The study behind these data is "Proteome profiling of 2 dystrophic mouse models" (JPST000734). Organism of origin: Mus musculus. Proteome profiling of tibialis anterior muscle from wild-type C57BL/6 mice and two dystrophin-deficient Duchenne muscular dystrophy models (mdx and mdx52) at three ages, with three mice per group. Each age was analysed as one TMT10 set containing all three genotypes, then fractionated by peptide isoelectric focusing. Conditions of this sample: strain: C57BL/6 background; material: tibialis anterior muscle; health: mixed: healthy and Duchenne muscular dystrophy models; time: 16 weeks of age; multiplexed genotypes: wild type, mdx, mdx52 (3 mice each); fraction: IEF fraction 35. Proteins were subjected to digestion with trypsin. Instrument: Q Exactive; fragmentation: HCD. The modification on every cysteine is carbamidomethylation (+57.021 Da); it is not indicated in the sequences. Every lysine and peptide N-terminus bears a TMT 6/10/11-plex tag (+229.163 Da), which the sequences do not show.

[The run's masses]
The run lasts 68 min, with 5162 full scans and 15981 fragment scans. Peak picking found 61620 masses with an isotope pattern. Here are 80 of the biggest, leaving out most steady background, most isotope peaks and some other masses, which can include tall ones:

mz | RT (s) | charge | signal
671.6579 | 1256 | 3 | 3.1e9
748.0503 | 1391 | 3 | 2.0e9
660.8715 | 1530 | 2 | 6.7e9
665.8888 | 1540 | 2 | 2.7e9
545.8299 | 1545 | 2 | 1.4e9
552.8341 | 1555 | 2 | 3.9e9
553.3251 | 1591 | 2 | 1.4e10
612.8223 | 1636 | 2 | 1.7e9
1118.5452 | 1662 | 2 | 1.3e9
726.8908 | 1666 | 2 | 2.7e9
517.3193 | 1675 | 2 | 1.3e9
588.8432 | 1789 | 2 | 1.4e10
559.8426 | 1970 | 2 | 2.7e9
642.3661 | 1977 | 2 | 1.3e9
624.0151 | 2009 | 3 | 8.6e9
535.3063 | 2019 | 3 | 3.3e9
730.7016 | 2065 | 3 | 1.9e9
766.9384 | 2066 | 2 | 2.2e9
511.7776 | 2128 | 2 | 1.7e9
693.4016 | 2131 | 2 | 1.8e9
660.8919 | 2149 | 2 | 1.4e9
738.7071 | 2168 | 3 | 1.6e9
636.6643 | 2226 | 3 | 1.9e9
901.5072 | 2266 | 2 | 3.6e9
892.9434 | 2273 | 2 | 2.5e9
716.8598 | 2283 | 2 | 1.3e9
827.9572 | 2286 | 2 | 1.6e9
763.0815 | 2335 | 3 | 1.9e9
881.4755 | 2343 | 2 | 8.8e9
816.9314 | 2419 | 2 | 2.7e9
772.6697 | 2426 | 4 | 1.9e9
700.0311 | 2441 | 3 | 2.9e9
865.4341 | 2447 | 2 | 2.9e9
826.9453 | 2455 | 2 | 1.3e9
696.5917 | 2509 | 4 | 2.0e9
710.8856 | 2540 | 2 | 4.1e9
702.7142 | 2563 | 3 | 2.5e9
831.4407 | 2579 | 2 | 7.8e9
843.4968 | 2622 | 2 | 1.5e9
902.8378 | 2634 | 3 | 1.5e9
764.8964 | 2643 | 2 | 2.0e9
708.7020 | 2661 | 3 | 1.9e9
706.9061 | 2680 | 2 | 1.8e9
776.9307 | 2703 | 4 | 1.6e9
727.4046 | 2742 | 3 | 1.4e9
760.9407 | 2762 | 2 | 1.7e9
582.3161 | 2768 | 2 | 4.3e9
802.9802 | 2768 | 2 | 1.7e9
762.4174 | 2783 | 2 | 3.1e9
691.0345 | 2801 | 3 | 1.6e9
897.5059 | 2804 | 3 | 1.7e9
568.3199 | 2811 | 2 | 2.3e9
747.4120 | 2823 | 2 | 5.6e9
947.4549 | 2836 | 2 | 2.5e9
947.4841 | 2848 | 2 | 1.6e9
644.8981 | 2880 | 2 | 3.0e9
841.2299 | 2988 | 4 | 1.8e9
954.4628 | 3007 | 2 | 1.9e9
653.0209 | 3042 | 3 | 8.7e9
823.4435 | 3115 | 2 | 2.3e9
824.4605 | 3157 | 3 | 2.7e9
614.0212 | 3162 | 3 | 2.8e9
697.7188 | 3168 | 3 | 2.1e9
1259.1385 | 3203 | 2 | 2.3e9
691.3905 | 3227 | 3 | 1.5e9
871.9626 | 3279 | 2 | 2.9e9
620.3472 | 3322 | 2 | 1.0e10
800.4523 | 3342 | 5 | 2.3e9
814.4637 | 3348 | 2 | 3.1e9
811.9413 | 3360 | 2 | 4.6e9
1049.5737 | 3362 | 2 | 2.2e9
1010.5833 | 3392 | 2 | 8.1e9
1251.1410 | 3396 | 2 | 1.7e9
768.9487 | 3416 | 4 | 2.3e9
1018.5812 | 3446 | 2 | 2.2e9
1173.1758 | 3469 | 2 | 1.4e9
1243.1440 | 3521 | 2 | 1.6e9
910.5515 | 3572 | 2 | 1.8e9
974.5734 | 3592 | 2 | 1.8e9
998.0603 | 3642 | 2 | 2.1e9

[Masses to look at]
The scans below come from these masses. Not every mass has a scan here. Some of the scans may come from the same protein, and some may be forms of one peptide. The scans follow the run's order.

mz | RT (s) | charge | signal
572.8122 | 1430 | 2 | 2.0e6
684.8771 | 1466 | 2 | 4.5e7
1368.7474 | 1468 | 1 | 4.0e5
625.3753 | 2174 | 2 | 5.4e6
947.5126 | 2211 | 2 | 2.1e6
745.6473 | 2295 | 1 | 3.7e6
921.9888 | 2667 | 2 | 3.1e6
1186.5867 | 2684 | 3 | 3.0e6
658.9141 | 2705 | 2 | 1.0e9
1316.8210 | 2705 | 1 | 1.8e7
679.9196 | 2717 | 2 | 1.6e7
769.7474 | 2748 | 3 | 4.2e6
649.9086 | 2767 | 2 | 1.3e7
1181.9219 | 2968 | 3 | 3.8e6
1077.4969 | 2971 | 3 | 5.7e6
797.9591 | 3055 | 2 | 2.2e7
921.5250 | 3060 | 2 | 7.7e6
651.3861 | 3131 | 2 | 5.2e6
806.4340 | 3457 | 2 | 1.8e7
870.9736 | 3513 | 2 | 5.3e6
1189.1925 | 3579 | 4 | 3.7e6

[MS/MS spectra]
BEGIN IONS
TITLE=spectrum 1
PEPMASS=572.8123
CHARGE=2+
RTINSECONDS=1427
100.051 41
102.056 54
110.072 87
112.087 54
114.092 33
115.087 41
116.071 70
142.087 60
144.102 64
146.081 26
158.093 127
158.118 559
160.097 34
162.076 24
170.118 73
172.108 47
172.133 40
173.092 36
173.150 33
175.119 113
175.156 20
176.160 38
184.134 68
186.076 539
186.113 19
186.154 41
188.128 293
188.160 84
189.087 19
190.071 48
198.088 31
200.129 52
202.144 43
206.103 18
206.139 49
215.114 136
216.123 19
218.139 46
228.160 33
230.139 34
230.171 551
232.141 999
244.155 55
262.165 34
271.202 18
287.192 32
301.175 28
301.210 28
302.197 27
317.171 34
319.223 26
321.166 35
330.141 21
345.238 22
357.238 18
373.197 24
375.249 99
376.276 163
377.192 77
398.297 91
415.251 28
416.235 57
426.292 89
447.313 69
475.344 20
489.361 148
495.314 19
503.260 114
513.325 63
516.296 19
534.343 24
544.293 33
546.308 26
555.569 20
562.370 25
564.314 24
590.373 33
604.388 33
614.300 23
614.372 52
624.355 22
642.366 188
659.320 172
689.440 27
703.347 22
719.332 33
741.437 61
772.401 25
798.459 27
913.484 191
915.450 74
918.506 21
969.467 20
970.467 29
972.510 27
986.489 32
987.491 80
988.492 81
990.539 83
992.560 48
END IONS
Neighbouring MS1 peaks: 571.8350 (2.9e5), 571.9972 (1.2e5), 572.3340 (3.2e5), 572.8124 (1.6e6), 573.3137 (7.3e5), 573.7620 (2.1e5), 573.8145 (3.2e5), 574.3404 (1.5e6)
Fragment matches: y2 = 232.141, tag ion = 230.171, b7 = 913.484, b4 = 642.366, y2-NH3 = 215.114, y1-NH3 = 158.093, y5 = 503.260, y1 = 175.119, a2 = 398.297, b2 = 426.292, b3 = 513.325, b5 = 741.437, imm(E) = 102.056, imm(R-NH3) = 112.087, a4 = 614.372, y7 = 719.332, b6 = 798.459, b4-H2O = 624.355, y3-NH3 = 330.141, b3-H2O = 495.314
Peptide: PVSEVGDGR 99%
Protein: Titin (Ttn, A2ASS6)

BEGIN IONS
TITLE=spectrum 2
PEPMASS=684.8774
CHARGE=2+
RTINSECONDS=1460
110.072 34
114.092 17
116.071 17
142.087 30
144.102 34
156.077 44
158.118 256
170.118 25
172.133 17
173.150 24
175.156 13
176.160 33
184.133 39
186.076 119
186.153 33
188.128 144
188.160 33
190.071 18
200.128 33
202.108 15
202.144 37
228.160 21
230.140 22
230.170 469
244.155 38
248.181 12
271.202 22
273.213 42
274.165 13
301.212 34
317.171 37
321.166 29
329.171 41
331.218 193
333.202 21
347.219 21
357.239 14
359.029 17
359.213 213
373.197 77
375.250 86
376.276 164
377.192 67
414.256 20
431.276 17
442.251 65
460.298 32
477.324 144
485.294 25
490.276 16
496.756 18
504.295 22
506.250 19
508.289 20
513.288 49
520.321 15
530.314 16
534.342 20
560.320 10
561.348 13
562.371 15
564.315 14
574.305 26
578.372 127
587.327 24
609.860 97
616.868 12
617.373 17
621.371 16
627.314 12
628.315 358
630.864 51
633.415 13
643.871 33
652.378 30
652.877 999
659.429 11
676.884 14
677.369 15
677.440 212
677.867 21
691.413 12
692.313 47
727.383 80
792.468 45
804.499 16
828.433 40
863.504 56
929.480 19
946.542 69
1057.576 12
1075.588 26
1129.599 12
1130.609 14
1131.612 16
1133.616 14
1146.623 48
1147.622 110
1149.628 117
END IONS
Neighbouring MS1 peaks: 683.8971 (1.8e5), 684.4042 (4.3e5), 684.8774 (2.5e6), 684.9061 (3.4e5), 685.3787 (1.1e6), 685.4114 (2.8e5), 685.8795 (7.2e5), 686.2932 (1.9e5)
Fragment matches: prec-CH4SO^2+ = 652.877, tag ion = 230.170, b4-CH4SO = 628.315, b1 = 359.213, y4 = 677.440, a1 = 331.218, y1 = 376.276, y2 = 477.324, y3 = 578.372, b5-CH4SO = 727.383, y7-CH4SO = 946.542, b2-CH4SO = 442.251, y6 = 863.504, b3-CH4SO = 513.288, b4 = 692.313, y5 = 792.468, b6-CH4SO = 828.433, y2-NH3 = 460.298, b2 = 506.250, b7-CH4SO = 929.480, y3-NH3 = 561.348, y4-H2O = 659.429
Peptide: EM[Oxidation]ADVTTK 99%
Protein: Titin (Ttn, A2ASS6)

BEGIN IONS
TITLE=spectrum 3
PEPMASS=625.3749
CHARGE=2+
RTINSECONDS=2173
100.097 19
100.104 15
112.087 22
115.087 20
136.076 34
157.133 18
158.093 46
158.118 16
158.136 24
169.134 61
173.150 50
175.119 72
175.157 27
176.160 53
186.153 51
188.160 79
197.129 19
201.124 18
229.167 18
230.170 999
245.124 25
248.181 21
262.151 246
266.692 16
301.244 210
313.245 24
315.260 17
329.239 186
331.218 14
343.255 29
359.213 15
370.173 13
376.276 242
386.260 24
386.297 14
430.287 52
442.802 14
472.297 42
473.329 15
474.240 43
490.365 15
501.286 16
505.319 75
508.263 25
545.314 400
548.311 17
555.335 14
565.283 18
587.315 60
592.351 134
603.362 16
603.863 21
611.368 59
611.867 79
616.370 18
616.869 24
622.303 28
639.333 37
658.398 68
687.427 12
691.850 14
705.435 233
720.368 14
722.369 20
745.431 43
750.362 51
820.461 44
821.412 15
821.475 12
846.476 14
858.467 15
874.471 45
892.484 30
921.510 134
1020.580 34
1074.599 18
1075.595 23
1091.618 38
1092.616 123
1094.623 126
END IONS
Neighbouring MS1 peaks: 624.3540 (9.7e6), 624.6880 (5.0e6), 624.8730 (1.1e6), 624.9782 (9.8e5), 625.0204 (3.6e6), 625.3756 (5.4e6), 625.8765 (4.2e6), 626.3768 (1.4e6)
Fragment matches: tag ion = 230.170, b3 = 545.314, y1 = 376.276, y4 = 705.435, a1 = 301.244, b1 = 329.239, y3 = 592.351, y6 = 921.510, y2 = 505.319, b4 = 658.398, b2 = 430.287, b6 = 874.471, y5 = 820.461, b5 = 745.431, prec-H2O^2+ isotope = 616.869, prec-H2O^2+ = 616.370, a6 = 846.476, y4-H2O = 687.427
Peptide: VTDLSEK 99%
Protein: Titin (Ttn, A2ASS6)

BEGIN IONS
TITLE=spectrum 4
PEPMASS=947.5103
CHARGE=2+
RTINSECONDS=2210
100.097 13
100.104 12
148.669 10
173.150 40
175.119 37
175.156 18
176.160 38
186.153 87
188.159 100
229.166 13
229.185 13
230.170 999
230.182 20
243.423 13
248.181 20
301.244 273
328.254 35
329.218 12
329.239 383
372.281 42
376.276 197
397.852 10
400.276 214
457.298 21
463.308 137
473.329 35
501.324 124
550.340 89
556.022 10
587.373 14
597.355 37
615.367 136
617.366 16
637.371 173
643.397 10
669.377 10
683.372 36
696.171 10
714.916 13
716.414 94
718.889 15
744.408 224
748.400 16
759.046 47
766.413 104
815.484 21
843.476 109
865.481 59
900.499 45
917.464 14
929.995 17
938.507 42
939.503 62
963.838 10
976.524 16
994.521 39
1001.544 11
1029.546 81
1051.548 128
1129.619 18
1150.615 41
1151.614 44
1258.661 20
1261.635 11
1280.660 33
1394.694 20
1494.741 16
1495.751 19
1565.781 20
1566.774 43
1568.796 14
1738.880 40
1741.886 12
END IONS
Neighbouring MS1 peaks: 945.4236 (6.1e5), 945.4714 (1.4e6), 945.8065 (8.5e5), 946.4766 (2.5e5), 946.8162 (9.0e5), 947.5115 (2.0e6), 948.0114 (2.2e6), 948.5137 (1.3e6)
Fragment matches: tag ion = 230.170, b1 = 329.239, a1 = 301.244, b5 = 744.408, b2 = 400.276, y1 = 376.276, y4 = 637.371, y2 = 463.308, b4 = 615.367, y8 = 1051.548, b3 = 501.324, b6 = 843.476, y5 = 766.413, a5 = 716.414, y3 = 550.340, b8 = 1029.546, y6 = 865.481, b7 = 900.499, y9 isotope = 1151.614, prec-H2O^2+ = 938.507, a2 = 372.281, y9 = 1150.615, y7 = 994.521, b4-H2O = 597.355, a3 = 473.329, a6 = 815.484, y13 = 1565.781, y12 isotope = 1495.751, y12 = 1494.741, y5-H2O = 748.400, y7-H2O = 976.524, a4 = 587.373, a8 = 1001.544
Peptide: VATNEVGEVESSSK 99%
Protein: Titin (Ttn, A2ASS6)

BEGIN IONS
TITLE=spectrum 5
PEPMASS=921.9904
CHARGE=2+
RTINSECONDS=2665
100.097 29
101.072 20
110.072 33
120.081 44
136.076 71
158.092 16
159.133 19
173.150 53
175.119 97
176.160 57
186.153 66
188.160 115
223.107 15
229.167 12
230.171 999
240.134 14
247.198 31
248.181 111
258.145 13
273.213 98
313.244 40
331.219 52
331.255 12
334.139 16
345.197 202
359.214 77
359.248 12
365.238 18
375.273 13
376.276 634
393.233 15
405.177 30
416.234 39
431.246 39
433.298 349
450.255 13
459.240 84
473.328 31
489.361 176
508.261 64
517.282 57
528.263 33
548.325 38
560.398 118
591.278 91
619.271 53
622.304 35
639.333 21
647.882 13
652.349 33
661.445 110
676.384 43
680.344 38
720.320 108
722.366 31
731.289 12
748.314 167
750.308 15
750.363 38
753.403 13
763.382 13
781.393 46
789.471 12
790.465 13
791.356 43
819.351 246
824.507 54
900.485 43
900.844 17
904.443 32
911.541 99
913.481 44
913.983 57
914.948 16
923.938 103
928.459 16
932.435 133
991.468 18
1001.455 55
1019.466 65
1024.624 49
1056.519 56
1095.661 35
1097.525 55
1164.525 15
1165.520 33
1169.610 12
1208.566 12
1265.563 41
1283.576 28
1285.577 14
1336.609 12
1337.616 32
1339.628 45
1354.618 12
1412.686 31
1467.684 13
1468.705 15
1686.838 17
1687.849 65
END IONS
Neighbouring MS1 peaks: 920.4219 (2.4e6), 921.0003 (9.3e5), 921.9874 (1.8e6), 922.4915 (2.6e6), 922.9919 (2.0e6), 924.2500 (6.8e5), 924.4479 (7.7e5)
Fragment matches: tag ion = 230.171, y1 = 376.276, b5 = 819.351, b1 = 345.197, y2 = 489.361, b4 = 748.314, b6 = 932.435, y3 = 560.398, y4 = 661.445, a4 = 720.320, y6 = 911.541, a3 = 591.278, b2 = 459.240, imm(Y) = 136.076, b7 = 1019.466, prec-NH3^2+ isotope = 913.983, b7-H2O = 1001.455, y5 = 824.507, b3 = 619.271, y7 = 1024.624, prec-NH3^2+ = 913.481, a5 = 791.356, b9-H2O = 1265.563, a2 = 431.246, y8 = 1095.661, a6 = 904.443, b9 = 1283.576, a7 = 991.468, b8-H2O = 1164.525, y1-NH3 = 359.248, b10-H2O = 1336.609, b4-NH3 = 731.289, b10 = 1354.618
Peptide: DNCEALSYTAIK 99%
Protein: Titin (Ttn, A2ASS6)

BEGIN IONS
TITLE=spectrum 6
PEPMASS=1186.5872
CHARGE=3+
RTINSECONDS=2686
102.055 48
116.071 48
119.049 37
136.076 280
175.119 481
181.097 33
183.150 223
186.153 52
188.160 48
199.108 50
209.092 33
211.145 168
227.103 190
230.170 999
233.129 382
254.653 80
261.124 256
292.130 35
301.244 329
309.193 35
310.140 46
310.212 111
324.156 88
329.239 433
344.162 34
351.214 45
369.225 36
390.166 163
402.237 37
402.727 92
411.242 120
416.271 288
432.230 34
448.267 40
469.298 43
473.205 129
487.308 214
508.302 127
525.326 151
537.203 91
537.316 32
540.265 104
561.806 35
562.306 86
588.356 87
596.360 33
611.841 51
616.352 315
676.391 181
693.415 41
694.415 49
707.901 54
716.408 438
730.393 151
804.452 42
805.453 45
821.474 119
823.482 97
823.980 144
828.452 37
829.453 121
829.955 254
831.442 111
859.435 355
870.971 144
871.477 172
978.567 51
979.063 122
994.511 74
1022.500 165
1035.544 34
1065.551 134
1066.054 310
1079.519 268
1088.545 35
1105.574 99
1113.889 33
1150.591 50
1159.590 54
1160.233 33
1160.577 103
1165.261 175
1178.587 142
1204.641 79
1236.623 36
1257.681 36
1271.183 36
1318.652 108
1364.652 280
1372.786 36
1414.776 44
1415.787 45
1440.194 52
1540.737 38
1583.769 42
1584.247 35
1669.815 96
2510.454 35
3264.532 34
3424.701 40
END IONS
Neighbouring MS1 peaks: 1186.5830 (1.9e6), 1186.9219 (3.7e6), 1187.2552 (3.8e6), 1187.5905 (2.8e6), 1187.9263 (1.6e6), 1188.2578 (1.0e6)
Fragment matches: tag ion = 230.170, y1 = 175.119, y13^2+ = 716.408, b1 = 329.239, internal PY-CO = 233.129, b6 = 859.435, a1 = 301.244, b4 = 616.352, b2 = 416.271, imm(Y) = 136.076, b11 = 1364.652, b8 = 1079.519, internal PY = 261.124, internal PI-CO = 183.150, b3 = 487.308, internal EP = 227.103, y6-NH3 = 676.391, prec-CH4SO^3+ = 1165.261, internal PI = 211.145, b7 = 1022.500, internal EPY = 390.166, b5 = 730.393, y4 = 525.326, b9 = 1178.587, y4-NH3 = 508.302, y15^2+ = 829.453, y7^2+ = 411.242, y7 = 821.474, a6 = 831.442, internal PIV = 310.212, b9-H2O = 1160.577, y10-NH3 = 1105.574, y7-NH3^2+ = 402.727, internal PYEM[Oxidation] = 537.203, internal PEP = 324.156, a4 = 588.356, y4-NH3^2+ = 254.653, y11-NH3 = 1204.641, a7 = 994.511, y13-NH3^2+ = 707.901, internal EP-CO = 199.108, a9 = 1150.591, imm(E) = 102.055, internal PPR = 351.214, y13-NH3 isotope = 1415.787, y13-NH3 = 1414.776, b3-H2O = 469.298, y7-NH3 = 804.452, y6 = 693.415, y19-H2O^2+ = 1088.545, y10^2+ = 561.806, internal EP-H2O = 209.092, y5 = 596.360
Peptide: VSAENEYGVGEPYEM[Oxidation]PEPIVATEQPAPPRR 99%
Protein: Titin (Ttn, A2ASS6)

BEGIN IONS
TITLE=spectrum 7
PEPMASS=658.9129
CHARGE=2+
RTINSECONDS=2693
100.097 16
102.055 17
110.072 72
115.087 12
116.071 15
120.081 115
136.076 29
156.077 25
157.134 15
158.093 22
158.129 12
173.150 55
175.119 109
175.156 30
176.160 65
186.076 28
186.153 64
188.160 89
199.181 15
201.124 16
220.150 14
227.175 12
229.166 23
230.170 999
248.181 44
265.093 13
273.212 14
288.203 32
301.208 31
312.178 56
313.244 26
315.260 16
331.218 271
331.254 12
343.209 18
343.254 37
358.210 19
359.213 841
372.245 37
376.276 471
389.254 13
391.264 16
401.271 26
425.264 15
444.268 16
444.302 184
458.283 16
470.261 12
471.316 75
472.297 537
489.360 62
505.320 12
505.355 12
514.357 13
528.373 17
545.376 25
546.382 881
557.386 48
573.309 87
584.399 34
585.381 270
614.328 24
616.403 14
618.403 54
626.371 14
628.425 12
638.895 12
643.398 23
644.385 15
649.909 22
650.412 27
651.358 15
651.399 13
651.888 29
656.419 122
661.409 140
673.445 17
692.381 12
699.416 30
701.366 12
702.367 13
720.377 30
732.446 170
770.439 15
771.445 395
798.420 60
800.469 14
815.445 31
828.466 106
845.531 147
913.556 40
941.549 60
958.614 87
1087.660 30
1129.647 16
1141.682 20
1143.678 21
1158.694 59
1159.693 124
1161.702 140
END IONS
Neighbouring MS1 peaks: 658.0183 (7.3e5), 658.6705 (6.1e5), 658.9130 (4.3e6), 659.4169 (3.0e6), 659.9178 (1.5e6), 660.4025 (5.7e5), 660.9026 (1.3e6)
Fragment matches: tag ion = 230.170, y3 = 546.382, b1 = 359.213, b2 = 472.297, y1 = 376.276, b5 = 771.445, a1 = 331.218, b3 = 585.381, a2 = 444.302, y5 = 732.446, y6 = 845.531, y4 = 661.409, b4 = 656.419, b6 = 828.466, y7 = 958.614, y2 = 489.360, b7 = 941.549, a3 = 557.386, a7 = 913.556, prec-H2O^2+ isotope = 650.412, y4-H2O = 643.398, prec-H2O^2+ = 649.909, y5-NH3^2+ = 358.210, imm(E) = 102.055, y3-H2O = 528.373, internal II-CO = 199.181, y4-NH3 = 644.385, a6 = 800.469, a4 = 628.425, internal II = 227.175
Peptide: EIIADGLK 99%
Protein: Titin (Ttn, A2ASS6)

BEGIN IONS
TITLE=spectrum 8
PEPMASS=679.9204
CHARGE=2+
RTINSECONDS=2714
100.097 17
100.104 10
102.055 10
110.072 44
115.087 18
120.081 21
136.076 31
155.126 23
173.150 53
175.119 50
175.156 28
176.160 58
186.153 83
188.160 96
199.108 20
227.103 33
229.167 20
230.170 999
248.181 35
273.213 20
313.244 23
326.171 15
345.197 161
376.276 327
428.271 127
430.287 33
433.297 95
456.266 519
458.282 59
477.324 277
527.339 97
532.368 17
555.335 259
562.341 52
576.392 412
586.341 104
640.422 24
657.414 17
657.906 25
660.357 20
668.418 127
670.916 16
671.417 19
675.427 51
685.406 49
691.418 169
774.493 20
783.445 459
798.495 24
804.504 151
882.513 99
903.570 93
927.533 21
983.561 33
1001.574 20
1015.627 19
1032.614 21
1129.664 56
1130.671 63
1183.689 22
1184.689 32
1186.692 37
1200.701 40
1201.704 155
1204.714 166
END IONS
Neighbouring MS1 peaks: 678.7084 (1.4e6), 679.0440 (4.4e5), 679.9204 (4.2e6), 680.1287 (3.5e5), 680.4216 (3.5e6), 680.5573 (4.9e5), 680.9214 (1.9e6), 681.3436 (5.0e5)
Fragment matches: tag ion = 230.170, b2 = 456.266, b5 = 783.445, y3 = 576.392, y1 = 376.276, y2 = 477.324, b3 = 555.335, y4 = 691.418, y5 = 804.504, a2 = 428.271, b4 = 668.418, b6 = 882.513, a3 = 527.339, y6 = 903.570, b7 = 983.561, a4 = 640.422, y7 = 1032.614, prec-H2O^2+ isotope = 671.417, prec-H2O^2+ = 670.916, imm(E) = 102.055
Peptide: PEVLDVTK 99%
Protein: Titin (Ttn, A2ASS6)

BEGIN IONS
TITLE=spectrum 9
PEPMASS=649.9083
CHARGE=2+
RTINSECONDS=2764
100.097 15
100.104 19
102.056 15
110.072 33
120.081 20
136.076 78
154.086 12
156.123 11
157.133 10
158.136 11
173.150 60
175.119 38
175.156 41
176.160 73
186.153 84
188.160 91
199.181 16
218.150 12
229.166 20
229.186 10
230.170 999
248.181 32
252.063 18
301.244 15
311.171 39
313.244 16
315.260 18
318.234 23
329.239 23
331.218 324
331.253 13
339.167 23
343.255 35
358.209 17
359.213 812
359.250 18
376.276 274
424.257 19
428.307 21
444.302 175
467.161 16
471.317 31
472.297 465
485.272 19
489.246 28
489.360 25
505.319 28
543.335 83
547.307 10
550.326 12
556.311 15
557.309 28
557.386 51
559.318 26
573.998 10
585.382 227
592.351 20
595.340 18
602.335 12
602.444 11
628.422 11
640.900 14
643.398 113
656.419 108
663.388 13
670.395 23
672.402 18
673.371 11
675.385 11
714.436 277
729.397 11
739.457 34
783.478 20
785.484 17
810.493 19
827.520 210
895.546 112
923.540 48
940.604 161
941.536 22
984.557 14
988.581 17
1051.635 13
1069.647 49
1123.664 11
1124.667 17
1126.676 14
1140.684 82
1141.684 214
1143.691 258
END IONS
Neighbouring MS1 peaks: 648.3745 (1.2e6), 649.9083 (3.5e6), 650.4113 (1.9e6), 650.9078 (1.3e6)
Compared with scan 7, this peptide measures about 18.01 Da lighter. Recurring here: that scan's b1, b2, b3, b4, y1 and y2. Moved by the same mass: that scan's b7 to 923.540, y4 to 643.398, y5 to 714.436, y6 to 827.520, y7 to 940.604.
Fragment matches: tag ion = 230.170, b1 = 359.213, b2 = 472.297, a1 = 331.218, y5 = 714.436, y1 = 376.276, b3 = 585.382, y6 = 827.520, a2 = 444.302, y7 = 940.604, y4 = 643.398, a7 = 895.546, b4 = 656.419, a3 = 557.386, b7 = 923.540, y2 = 489.360, internal IAD[Dehydrated]G = 339.167, y6-NH3 = 810.493, y1-NH3 = 359.250, imm(E) = 102.056, prec-H2O^2+ = 640.900, a4 = 628.422
Peptide: EIIAD[Dehydrated]GLK 90%
Protein: Titin (Ttn, A2ASS6)

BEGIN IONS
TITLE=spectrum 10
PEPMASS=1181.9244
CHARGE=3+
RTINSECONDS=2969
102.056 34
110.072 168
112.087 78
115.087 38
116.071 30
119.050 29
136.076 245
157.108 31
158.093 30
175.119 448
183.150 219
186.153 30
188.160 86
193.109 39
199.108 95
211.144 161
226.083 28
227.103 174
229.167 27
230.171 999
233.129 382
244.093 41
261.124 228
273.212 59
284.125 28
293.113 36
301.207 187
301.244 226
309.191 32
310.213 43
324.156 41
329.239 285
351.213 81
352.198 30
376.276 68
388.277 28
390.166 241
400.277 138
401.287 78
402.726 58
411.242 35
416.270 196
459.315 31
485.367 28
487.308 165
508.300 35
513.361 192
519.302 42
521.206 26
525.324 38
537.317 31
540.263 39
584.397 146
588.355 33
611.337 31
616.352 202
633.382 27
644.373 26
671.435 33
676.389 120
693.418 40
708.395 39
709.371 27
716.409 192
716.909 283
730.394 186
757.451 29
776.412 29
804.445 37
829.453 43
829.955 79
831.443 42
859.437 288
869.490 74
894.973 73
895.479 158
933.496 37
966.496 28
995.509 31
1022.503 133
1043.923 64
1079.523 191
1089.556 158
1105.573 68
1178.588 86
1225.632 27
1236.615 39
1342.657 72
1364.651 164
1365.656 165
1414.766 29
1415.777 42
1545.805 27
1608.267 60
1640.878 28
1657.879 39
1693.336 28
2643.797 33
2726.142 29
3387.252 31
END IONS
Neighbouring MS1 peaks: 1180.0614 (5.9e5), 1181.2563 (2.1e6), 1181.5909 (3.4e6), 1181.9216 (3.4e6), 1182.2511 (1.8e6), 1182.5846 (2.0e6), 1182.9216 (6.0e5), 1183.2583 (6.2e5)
Fragment matches: tag ion = 230.171, y1 = 175.119, b6 = 859.437, b1 = 329.239, y13^2+ isotope = 716.909, imm(Y) = 136.076, internal EPY = 390.166, a1 = 301.244, b4 = 616.352, b2 = 416.270, y13^2+ = 716.409, b8 = 1079.523, b5 = 730.394, b11 isotope = 1365.656, b3 = 487.308, b11 = 1364.651, y16^2+ isotope = 895.479, y19^2+ = 1089.556, b7 = 1022.503, y6-NH3 = 676.389, b9 = 1178.588, internal PPR = 351.213, y15^2+ isotope = 829.955, imm(R-NH3) = 112.087, y16^2+ = 894.973, y10-NH3 = 1105.573, y7-NH3^2+ = 402.726, internal PIV = 310.213, y15^2+ = 829.453, y13-NH3 isotope = 1415.777, a6 = 831.443, internal PAPPR = 519.302, internal PEP = 324.156, y6 = 693.418, y4 = 525.324, y8-NH3 = 933.496, y7-NH3 = 804.445, y7^2+ = 411.242, y4-NH3 = 508.300, imm(E) = 102.056, a4 = 588.355, y11^2+ = 611.337, y1-H2O = 157.108, a3 = 459.315, y1-NH3 = 158.093, y13-NH3 = 1414.766, internal GEP = 284.125, y15-NH3 = 1640.878, a2 = 388.277, internal PYEM = 521.206
Peptide: VSAENEYGVGEPYEMPEPIVATEQPAPPRR at M+2 99%
Protein: Titin (Ttn, A2ASS6)

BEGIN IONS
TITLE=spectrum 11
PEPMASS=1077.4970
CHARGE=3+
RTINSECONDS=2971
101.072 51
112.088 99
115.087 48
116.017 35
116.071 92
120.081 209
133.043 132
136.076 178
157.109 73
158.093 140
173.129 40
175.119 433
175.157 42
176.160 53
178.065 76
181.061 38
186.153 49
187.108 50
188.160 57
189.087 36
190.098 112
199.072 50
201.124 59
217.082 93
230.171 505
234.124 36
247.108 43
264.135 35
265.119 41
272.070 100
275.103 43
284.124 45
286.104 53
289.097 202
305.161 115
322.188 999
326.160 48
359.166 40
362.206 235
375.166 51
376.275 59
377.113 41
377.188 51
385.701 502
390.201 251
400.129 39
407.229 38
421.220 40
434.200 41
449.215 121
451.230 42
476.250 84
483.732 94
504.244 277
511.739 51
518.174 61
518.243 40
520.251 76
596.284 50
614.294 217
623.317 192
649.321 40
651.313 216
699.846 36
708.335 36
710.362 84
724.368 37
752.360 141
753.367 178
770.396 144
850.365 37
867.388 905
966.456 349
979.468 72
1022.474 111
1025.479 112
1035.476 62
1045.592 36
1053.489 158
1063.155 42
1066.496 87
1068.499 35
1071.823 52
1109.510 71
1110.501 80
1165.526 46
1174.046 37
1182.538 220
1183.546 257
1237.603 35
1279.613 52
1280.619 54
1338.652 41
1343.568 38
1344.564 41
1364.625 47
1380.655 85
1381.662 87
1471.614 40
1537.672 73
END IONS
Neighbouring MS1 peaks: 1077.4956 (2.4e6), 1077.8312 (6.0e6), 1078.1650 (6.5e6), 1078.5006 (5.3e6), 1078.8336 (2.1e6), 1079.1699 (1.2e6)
Fragment matches: y2 = 322.188, b5 = 867.388, tag ion = 230.171, y5^2+ = 385.701, y1 = 175.119, b6 = 966.456, b2 = 504.244, b8 isotope = 1183.546, b1 = 390.201, a1 = 362.206, b8 = 1182.538, y4 = 614.294, b3 = 651.313, imm(F) = 120.081, internal CQ = 289.097, a3 = 623.317, imm(Y) = 136.076, y5-NH3 = 753.367, b7 = 1053.489, y5 = 770.396, b4 = 752.360, y1-NH3 = 158.093, imm(C(cam)) = 133.043, internal RYE = 449.215, y2-NH3 = 305.161, y8-NH3 = 1022.474, imm(R-NH3) = 112.088, internal TD = 217.082, y12-NH3 isotope = 1381.662, y12-NH3 = 1380.655, a2 = 476.250, y8^2+ = 520.251, y1-H2O = 157.109, y9-NH3 = 1109.510, b7-H2O = 1035.476, internal TV = 201.124, y11-NH3 isotope = 1280.619, prec-NH3^3+ = 1071.823, y11-NH3 = 1279.613, imm(Q) = 101.072, y5-NH3^2+ = 377.188, y8-NH3^2+ = 511.739, internal TD-H2O = 199.072, internal VS = 187.108, y4-H2O = 596.284, internal YT-H2O = 247.108, y3 = 451.230, y3-NH3 = 434.200, internal SEC = 377.113, internal YT = 265.119, internal TV-CO = 173.129, y20-NH3^2+ = 1174.046, b5-NH3 = 850.365, a4 = 724.368, internal TD-CO = 189.087
Peptide: CNFTDVSECQYTVTGLSPGDRYEFR 99%
Protein: Titin (Ttn, A2ASS6)

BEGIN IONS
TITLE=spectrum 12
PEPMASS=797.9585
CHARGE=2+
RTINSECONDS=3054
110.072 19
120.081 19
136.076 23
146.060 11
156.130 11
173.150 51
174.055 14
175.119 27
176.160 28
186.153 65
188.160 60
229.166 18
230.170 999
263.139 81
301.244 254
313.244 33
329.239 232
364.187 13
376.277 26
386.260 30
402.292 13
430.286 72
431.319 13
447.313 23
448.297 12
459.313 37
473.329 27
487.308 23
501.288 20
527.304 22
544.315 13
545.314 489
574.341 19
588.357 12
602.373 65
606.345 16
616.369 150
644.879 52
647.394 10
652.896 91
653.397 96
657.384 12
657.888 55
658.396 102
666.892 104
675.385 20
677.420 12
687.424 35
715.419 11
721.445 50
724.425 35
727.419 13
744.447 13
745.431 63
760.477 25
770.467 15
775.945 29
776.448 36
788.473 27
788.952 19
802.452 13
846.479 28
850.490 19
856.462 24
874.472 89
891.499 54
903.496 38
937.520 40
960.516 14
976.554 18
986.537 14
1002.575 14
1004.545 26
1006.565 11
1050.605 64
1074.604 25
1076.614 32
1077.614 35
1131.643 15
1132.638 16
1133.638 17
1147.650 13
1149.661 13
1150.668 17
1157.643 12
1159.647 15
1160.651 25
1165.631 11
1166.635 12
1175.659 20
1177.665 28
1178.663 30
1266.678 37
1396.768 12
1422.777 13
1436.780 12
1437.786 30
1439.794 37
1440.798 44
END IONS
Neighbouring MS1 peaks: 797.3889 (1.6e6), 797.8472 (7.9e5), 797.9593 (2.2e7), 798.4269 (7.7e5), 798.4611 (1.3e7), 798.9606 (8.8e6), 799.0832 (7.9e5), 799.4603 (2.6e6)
Compared with scan 3, the neutral mass is about 345.17 Da heavier. Shared peaks include that scan's b1, b2, b3, b4, b5 and b6. Shifted by that mass: scan 3's y1 to 721.445 (y4 here), y2 to 850.490 (y5 here), y3 to 937.520 (y6 here), y4 to 1050.605 (y7 here), y5 to 1165.631 (y8 here).
Fragment matches: tag ion = 230.170, b3 = 545.314, a1 = 301.244, b1 = 329.239, b7^2+ = 616.369, b8^2+ = 666.892, b4 = 658.396, b6 = 874.472, y2 = 263.139, b2 = 430.286, y7 = 1050.605, b5 = 745.431, b8-H2O^2+ = 657.888, y4 = 721.445, y6 = 937.520, y9 = 1266.678, internal KT = 459.313, internal LSEK = 687.424, a6 = 846.479, b6-H2O = 856.462, internal EK = 487.308, b3-H2O = 527.304, internal SEKT = 675.385, internal SEK = 574.341, y5 = 850.490, imm(F) = 120.081, prec-H2O^2+ = 788.952, internal KT-CO = 431.319, b5-H2O = 727.419, y3 = 364.187, a2 = 402.292, internal EKT = 588.357, y8 isotope = 1166.635, b9^2+ = 715.419, y8 = 1165.631
Peptide: VTDLSEKTPF 99%
Protein: Titin (Ttn, A2ASS6)

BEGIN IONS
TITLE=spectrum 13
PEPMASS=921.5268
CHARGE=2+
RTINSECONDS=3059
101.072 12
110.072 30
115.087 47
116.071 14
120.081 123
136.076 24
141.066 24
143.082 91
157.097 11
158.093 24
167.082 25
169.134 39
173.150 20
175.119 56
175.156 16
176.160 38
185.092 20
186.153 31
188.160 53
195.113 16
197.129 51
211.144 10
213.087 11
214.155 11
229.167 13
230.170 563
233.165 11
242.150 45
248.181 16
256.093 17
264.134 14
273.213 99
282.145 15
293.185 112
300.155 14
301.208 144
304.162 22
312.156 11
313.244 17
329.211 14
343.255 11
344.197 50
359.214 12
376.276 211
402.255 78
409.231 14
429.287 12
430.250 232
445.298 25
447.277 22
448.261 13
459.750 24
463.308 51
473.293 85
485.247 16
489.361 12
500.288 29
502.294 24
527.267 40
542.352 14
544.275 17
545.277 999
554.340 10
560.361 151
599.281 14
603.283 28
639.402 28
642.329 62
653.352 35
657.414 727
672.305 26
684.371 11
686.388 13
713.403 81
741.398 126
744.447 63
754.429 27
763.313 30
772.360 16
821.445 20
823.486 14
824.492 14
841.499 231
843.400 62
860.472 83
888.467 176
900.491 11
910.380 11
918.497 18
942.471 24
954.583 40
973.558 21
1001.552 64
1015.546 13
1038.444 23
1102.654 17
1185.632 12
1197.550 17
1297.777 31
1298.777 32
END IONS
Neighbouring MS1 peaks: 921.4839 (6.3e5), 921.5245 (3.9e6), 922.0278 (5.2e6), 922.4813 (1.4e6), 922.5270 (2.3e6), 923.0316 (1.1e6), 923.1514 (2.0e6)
Fragment matches: b3 = 545.277, y4 = 657.414, tag ion = 230.170, b2 = 430.250, y6 = 841.499, y1 = 376.276, b6 = 888.467, y3 = 560.361, b1 = 301.208, b5 = 741.398, imm(F) = 120.081, a1 = 273.213, a6 = 860.472, a5 = 713.403, a2 = 402.255, b7 = 1001.552, y5 = 744.447, b4 = 642.329, internal PV = 197.129, y2 = 463.308, internal PVF = 344.197, b3-H2O = 527.267, y7 = 954.583, internal PV-CO = 169.134, y10 isotope = 1298.777, y10 = 1297.777, y4-H2O = 639.402, y2-H2O = 445.298, internal PS-H2O = 167.082, a7 = 973.558, internal PS = 185.092, internal PP = 195.113, internal PSP = 282.145, y6-H2O isotope = 824.492, internal PSP-H2O = 264.134, y3-H2O = 542.352, y6-H2O = 823.486, b9 = 1185.632, internal DP = 213.087, internal PS-CO = 157.097, internal DPV = 312.156, internal LP = 211.144
Peptide: AEDPVFLPSPPSK 99%
Protein: Titin (Ttn, A2ASS6)

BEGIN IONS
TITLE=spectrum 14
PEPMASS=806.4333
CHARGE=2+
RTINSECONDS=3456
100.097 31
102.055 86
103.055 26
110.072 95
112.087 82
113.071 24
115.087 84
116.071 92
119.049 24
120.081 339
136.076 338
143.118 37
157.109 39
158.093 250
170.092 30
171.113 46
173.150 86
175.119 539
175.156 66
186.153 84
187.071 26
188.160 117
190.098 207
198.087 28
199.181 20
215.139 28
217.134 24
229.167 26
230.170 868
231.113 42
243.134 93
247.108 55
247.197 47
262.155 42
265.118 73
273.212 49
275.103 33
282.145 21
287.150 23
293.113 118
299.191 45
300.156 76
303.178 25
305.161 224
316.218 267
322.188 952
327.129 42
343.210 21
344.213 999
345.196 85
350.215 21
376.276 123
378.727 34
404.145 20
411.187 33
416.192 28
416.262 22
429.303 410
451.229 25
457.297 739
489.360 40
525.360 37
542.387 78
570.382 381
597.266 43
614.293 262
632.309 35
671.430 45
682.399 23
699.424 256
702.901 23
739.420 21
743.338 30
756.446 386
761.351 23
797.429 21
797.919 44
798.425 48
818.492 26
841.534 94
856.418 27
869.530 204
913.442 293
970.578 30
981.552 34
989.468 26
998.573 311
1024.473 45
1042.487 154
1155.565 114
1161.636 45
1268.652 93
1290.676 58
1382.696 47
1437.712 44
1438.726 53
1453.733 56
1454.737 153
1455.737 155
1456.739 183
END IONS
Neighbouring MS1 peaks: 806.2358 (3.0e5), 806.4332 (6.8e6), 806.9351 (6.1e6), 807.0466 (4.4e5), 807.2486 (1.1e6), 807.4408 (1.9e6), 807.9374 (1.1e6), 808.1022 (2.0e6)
Fragment matches: b1 = 344.213, y2 = 322.188, tag ion = 230.170, b2 = 457.297, y1 = 175.119, a2 = 429.303, b5 = 756.446, b3 = 570.382, imm(F) = 120.081, imm(Y) = 136.076, b7 = 998.573, y7 = 913.442, a1 = 316.218, y4 = 614.293, b4 = 699.424, y1-NH3 = 158.093, y2-NH3 = 305.161, b6 = 869.530, y8 = 1042.487, internal EY = 293.113, y9 = 1155.565, a6 = 841.534, y10 = 1268.652, internal IE = 243.134, imm(E) = 102.055, imm(R-NH3) = 112.087, a3 = 542.387, internal IEG = 300.156, internal EY-CO = 265.118, b9 = 1290.676, prec-NH3^2+ isotope = 798.425, internal GL = 171.113, b8 = 1161.636, a4 = 671.430, y8-H2O = 1024.473, prec-NH3^2+ = 797.919, y4-NH3 = 597.266, y1-H2O = 157.109, internal GL-CO = 143.118, b7-NH3 = 981.552, internal EY-H2O = 275.103, y5 = 743.338, a7 = 970.578, internal IE-CO = 215.139, y6 = 856.418, internal EG = 187.071, y3 = 451.229, b4-NH3 = 682.399, b5-NH3 = 739.420, internal IEG-H2O = 282.145, prec-H2O^2+ = 797.429
Peptide: NLIEGLEYEFR 99%
Protein: Titin (Ttn, A2ASS6)

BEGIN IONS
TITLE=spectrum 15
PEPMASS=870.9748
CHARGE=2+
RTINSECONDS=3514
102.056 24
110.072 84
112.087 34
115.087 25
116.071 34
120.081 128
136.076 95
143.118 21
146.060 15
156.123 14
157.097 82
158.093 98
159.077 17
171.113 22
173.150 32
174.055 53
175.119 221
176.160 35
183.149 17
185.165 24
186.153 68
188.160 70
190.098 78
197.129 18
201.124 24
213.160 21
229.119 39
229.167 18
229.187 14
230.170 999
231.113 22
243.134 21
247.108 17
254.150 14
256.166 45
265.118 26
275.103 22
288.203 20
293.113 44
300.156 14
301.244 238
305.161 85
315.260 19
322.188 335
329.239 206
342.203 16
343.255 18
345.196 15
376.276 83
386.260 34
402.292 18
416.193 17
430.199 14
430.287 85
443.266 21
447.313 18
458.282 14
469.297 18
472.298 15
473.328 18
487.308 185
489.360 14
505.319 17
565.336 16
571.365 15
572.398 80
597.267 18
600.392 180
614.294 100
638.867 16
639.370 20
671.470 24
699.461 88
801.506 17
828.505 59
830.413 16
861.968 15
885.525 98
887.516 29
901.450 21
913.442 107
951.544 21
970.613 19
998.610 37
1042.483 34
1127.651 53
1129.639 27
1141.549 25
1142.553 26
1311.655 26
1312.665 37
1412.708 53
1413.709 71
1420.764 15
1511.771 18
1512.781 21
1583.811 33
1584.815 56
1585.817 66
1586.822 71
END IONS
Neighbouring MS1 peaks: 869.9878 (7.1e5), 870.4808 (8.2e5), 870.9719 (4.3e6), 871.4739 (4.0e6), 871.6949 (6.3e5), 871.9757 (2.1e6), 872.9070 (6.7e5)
Fragment matches: tag ion = 230.170, y2 = 322.188, a1 = 301.244, y1 = 175.119, b1 = 329.239, b3 = 487.308, b4 = 600.392, imm(F) = 120.081, y7 = 913.442, y4 = 614.294, y1-NH3 = 158.093, b7 = 885.525, imm(Y) = 136.076, b5 = 699.461, y2-NH3 = 305.161, b2 = 430.287, a4 = 572.398, y12 isotope = 1413.709, b6 = 828.505, y12 = 1412.708, b9 = 1127.651, internal EY = 293.113, internal VE = 229.119, b8 = 998.610, y11 isotope = 1312.665, imm(R-NH3) = 112.087, y8 = 1042.483, y9 isotope = 1142.553, y11 = 1311.655, internal EY-CO = 265.118, y9 = 1141.549, internal LV-CO = 185.165, a5 = 671.470, internal VE-CO = 201.124, imm(E) = 102.056, internal GL = 171.113, internal EY-H2O = 275.103, internal LV = 213.160, internal GL-CO = 143.118, internal LE = 243.134, a8 = 970.613, b3-H2O = 469.297, y4-NH3 = 597.267, a2 = 402.292, internal TG = 159.077, internal LVE = 342.203, prec-H2O^2+ = 861.968, internal EGL = 300.156
Peptide: VTGLVEGLEYQ[Deamidated]FR 98%
Protein: Titin (Ttn, A2ASS6)

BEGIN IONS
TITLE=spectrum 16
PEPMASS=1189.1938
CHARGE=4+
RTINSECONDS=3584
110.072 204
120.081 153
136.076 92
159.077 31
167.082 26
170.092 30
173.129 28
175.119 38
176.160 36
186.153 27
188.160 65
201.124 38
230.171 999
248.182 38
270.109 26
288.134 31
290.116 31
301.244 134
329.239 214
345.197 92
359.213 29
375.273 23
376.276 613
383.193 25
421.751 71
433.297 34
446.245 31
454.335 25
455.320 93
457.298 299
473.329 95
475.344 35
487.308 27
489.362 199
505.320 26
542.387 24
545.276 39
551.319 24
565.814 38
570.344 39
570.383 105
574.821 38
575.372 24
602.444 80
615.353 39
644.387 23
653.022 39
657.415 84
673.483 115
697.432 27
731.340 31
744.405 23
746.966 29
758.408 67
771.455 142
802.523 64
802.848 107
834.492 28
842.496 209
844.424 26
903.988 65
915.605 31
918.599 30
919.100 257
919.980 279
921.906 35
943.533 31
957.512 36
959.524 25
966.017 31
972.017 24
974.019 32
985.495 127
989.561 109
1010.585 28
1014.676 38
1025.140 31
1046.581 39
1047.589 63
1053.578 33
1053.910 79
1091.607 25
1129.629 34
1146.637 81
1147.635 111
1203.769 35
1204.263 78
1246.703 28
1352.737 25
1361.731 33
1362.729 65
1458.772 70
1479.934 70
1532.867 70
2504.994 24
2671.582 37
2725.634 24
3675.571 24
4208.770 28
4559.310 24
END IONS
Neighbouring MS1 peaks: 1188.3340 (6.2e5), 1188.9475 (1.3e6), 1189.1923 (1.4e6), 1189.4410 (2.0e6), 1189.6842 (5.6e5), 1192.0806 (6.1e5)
Fragment matches: tag ion = 230.171, y1 = 376.276, b2 = 457.298, y13^2+ = 919.100, b1 = 329.239, b6 = 842.496, y2 = 489.362, imm(F) = 120.081, b5 = 771.455, a1 = 301.244, y4 = 673.483, b9 = 1147.635, b7 = 989.561, y16^3+ = 802.848, b3 = 570.383, internal KP = 455.320, b4 = 657.415, y3 = 602.444, y16^2+ isotope = 1204.263, y12 = 1479.934, b11 isotope = 1362.729, y5 = 802.523, b8 isotope = 1047.589, b8 = 1046.581, internal DKP = 570.344, y7 = 1014.676, internal LS = 201.124, y16^2+ = 1203.769, b9-H2O = 1129.629, b11 = 1361.731, y15^2+ = 1025.140, y6 = 915.605, internal GT = 159.077, b10 = 1246.703, internal LS-CO = 173.129, b24^3+ = 1091.607, a3 = 542.387
Peptide: VQLSNAFGTVDATLDVEIQDKPDKPTGPIVIEALLK at M+2 85% or VQLSNAFGTVDATLDVEIQ[Deamidated]DKPDKPTGPIVIEALLK at M+1 10%
Deamidation and a 13C precursor both add about 1 Da.
Protein: Titin (Ttn, A2ASS6)

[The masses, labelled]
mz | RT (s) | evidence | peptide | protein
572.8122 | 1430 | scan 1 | PVSEVGDGR | Ttn
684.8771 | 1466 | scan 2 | EM[Oxidation]ADVTTK | Ttn
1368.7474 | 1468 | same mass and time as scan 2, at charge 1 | EM[Oxidation]ADVTTK | Ttn
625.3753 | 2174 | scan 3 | VTDLSEK | Ttn
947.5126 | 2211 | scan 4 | VATNEVGEVESSSK | Ttn
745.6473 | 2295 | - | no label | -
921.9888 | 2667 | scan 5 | DNCEALSYTAIK | Ttn
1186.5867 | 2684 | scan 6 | VSAENEYGVGEPYEM[Oxidation]PEPIVATEQPAPPRR | Ttn
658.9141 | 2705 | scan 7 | EIIADGLK | Ttn
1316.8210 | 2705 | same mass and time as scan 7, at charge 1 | EIIADGLK | Ttn
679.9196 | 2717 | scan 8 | PEVLDVTK | Ttn
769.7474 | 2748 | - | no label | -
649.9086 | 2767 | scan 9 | EIIAD[Dehydrated]GLK | Ttn
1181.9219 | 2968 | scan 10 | VSAENEYGVGEPYEMPEPIVATEQPAPPRR at M+2 | Ttn
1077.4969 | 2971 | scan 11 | CNFTDVSECQYTVTGLSPGDRYEFR | Ttn
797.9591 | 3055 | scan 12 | VTDLSEKTPF | Ttn
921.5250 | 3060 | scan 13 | AEDPVFLPSPPSK | Ttn
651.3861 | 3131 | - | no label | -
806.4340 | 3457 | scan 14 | NLIEGLEYEFR | Ttn
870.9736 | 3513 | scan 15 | VTGLVEGLEYQ[Deamidated]FR | Ttn
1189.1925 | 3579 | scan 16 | VQLSNAFGTVDATLDVEIQDKPDKPTGPIVIEALLK at M+2 | Ttn

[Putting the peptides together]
- Scans 1, 2, 3, 4, 5, 6, 7, 8, 9, 10, 11, 12, 13, 14, 15 and 16: 14 peptides of Titin (Ttn, A2ASS6). These scans cover residues 27866-27878, 29215-29224, 29692-29716, 29893-29904, 30311-30340, 30691-30703, 30768-30776, 32125-32132, 32327-32334, 32395-32408, 32491-32526, 32677-32687 and 32756-32763 of its 35213 residues.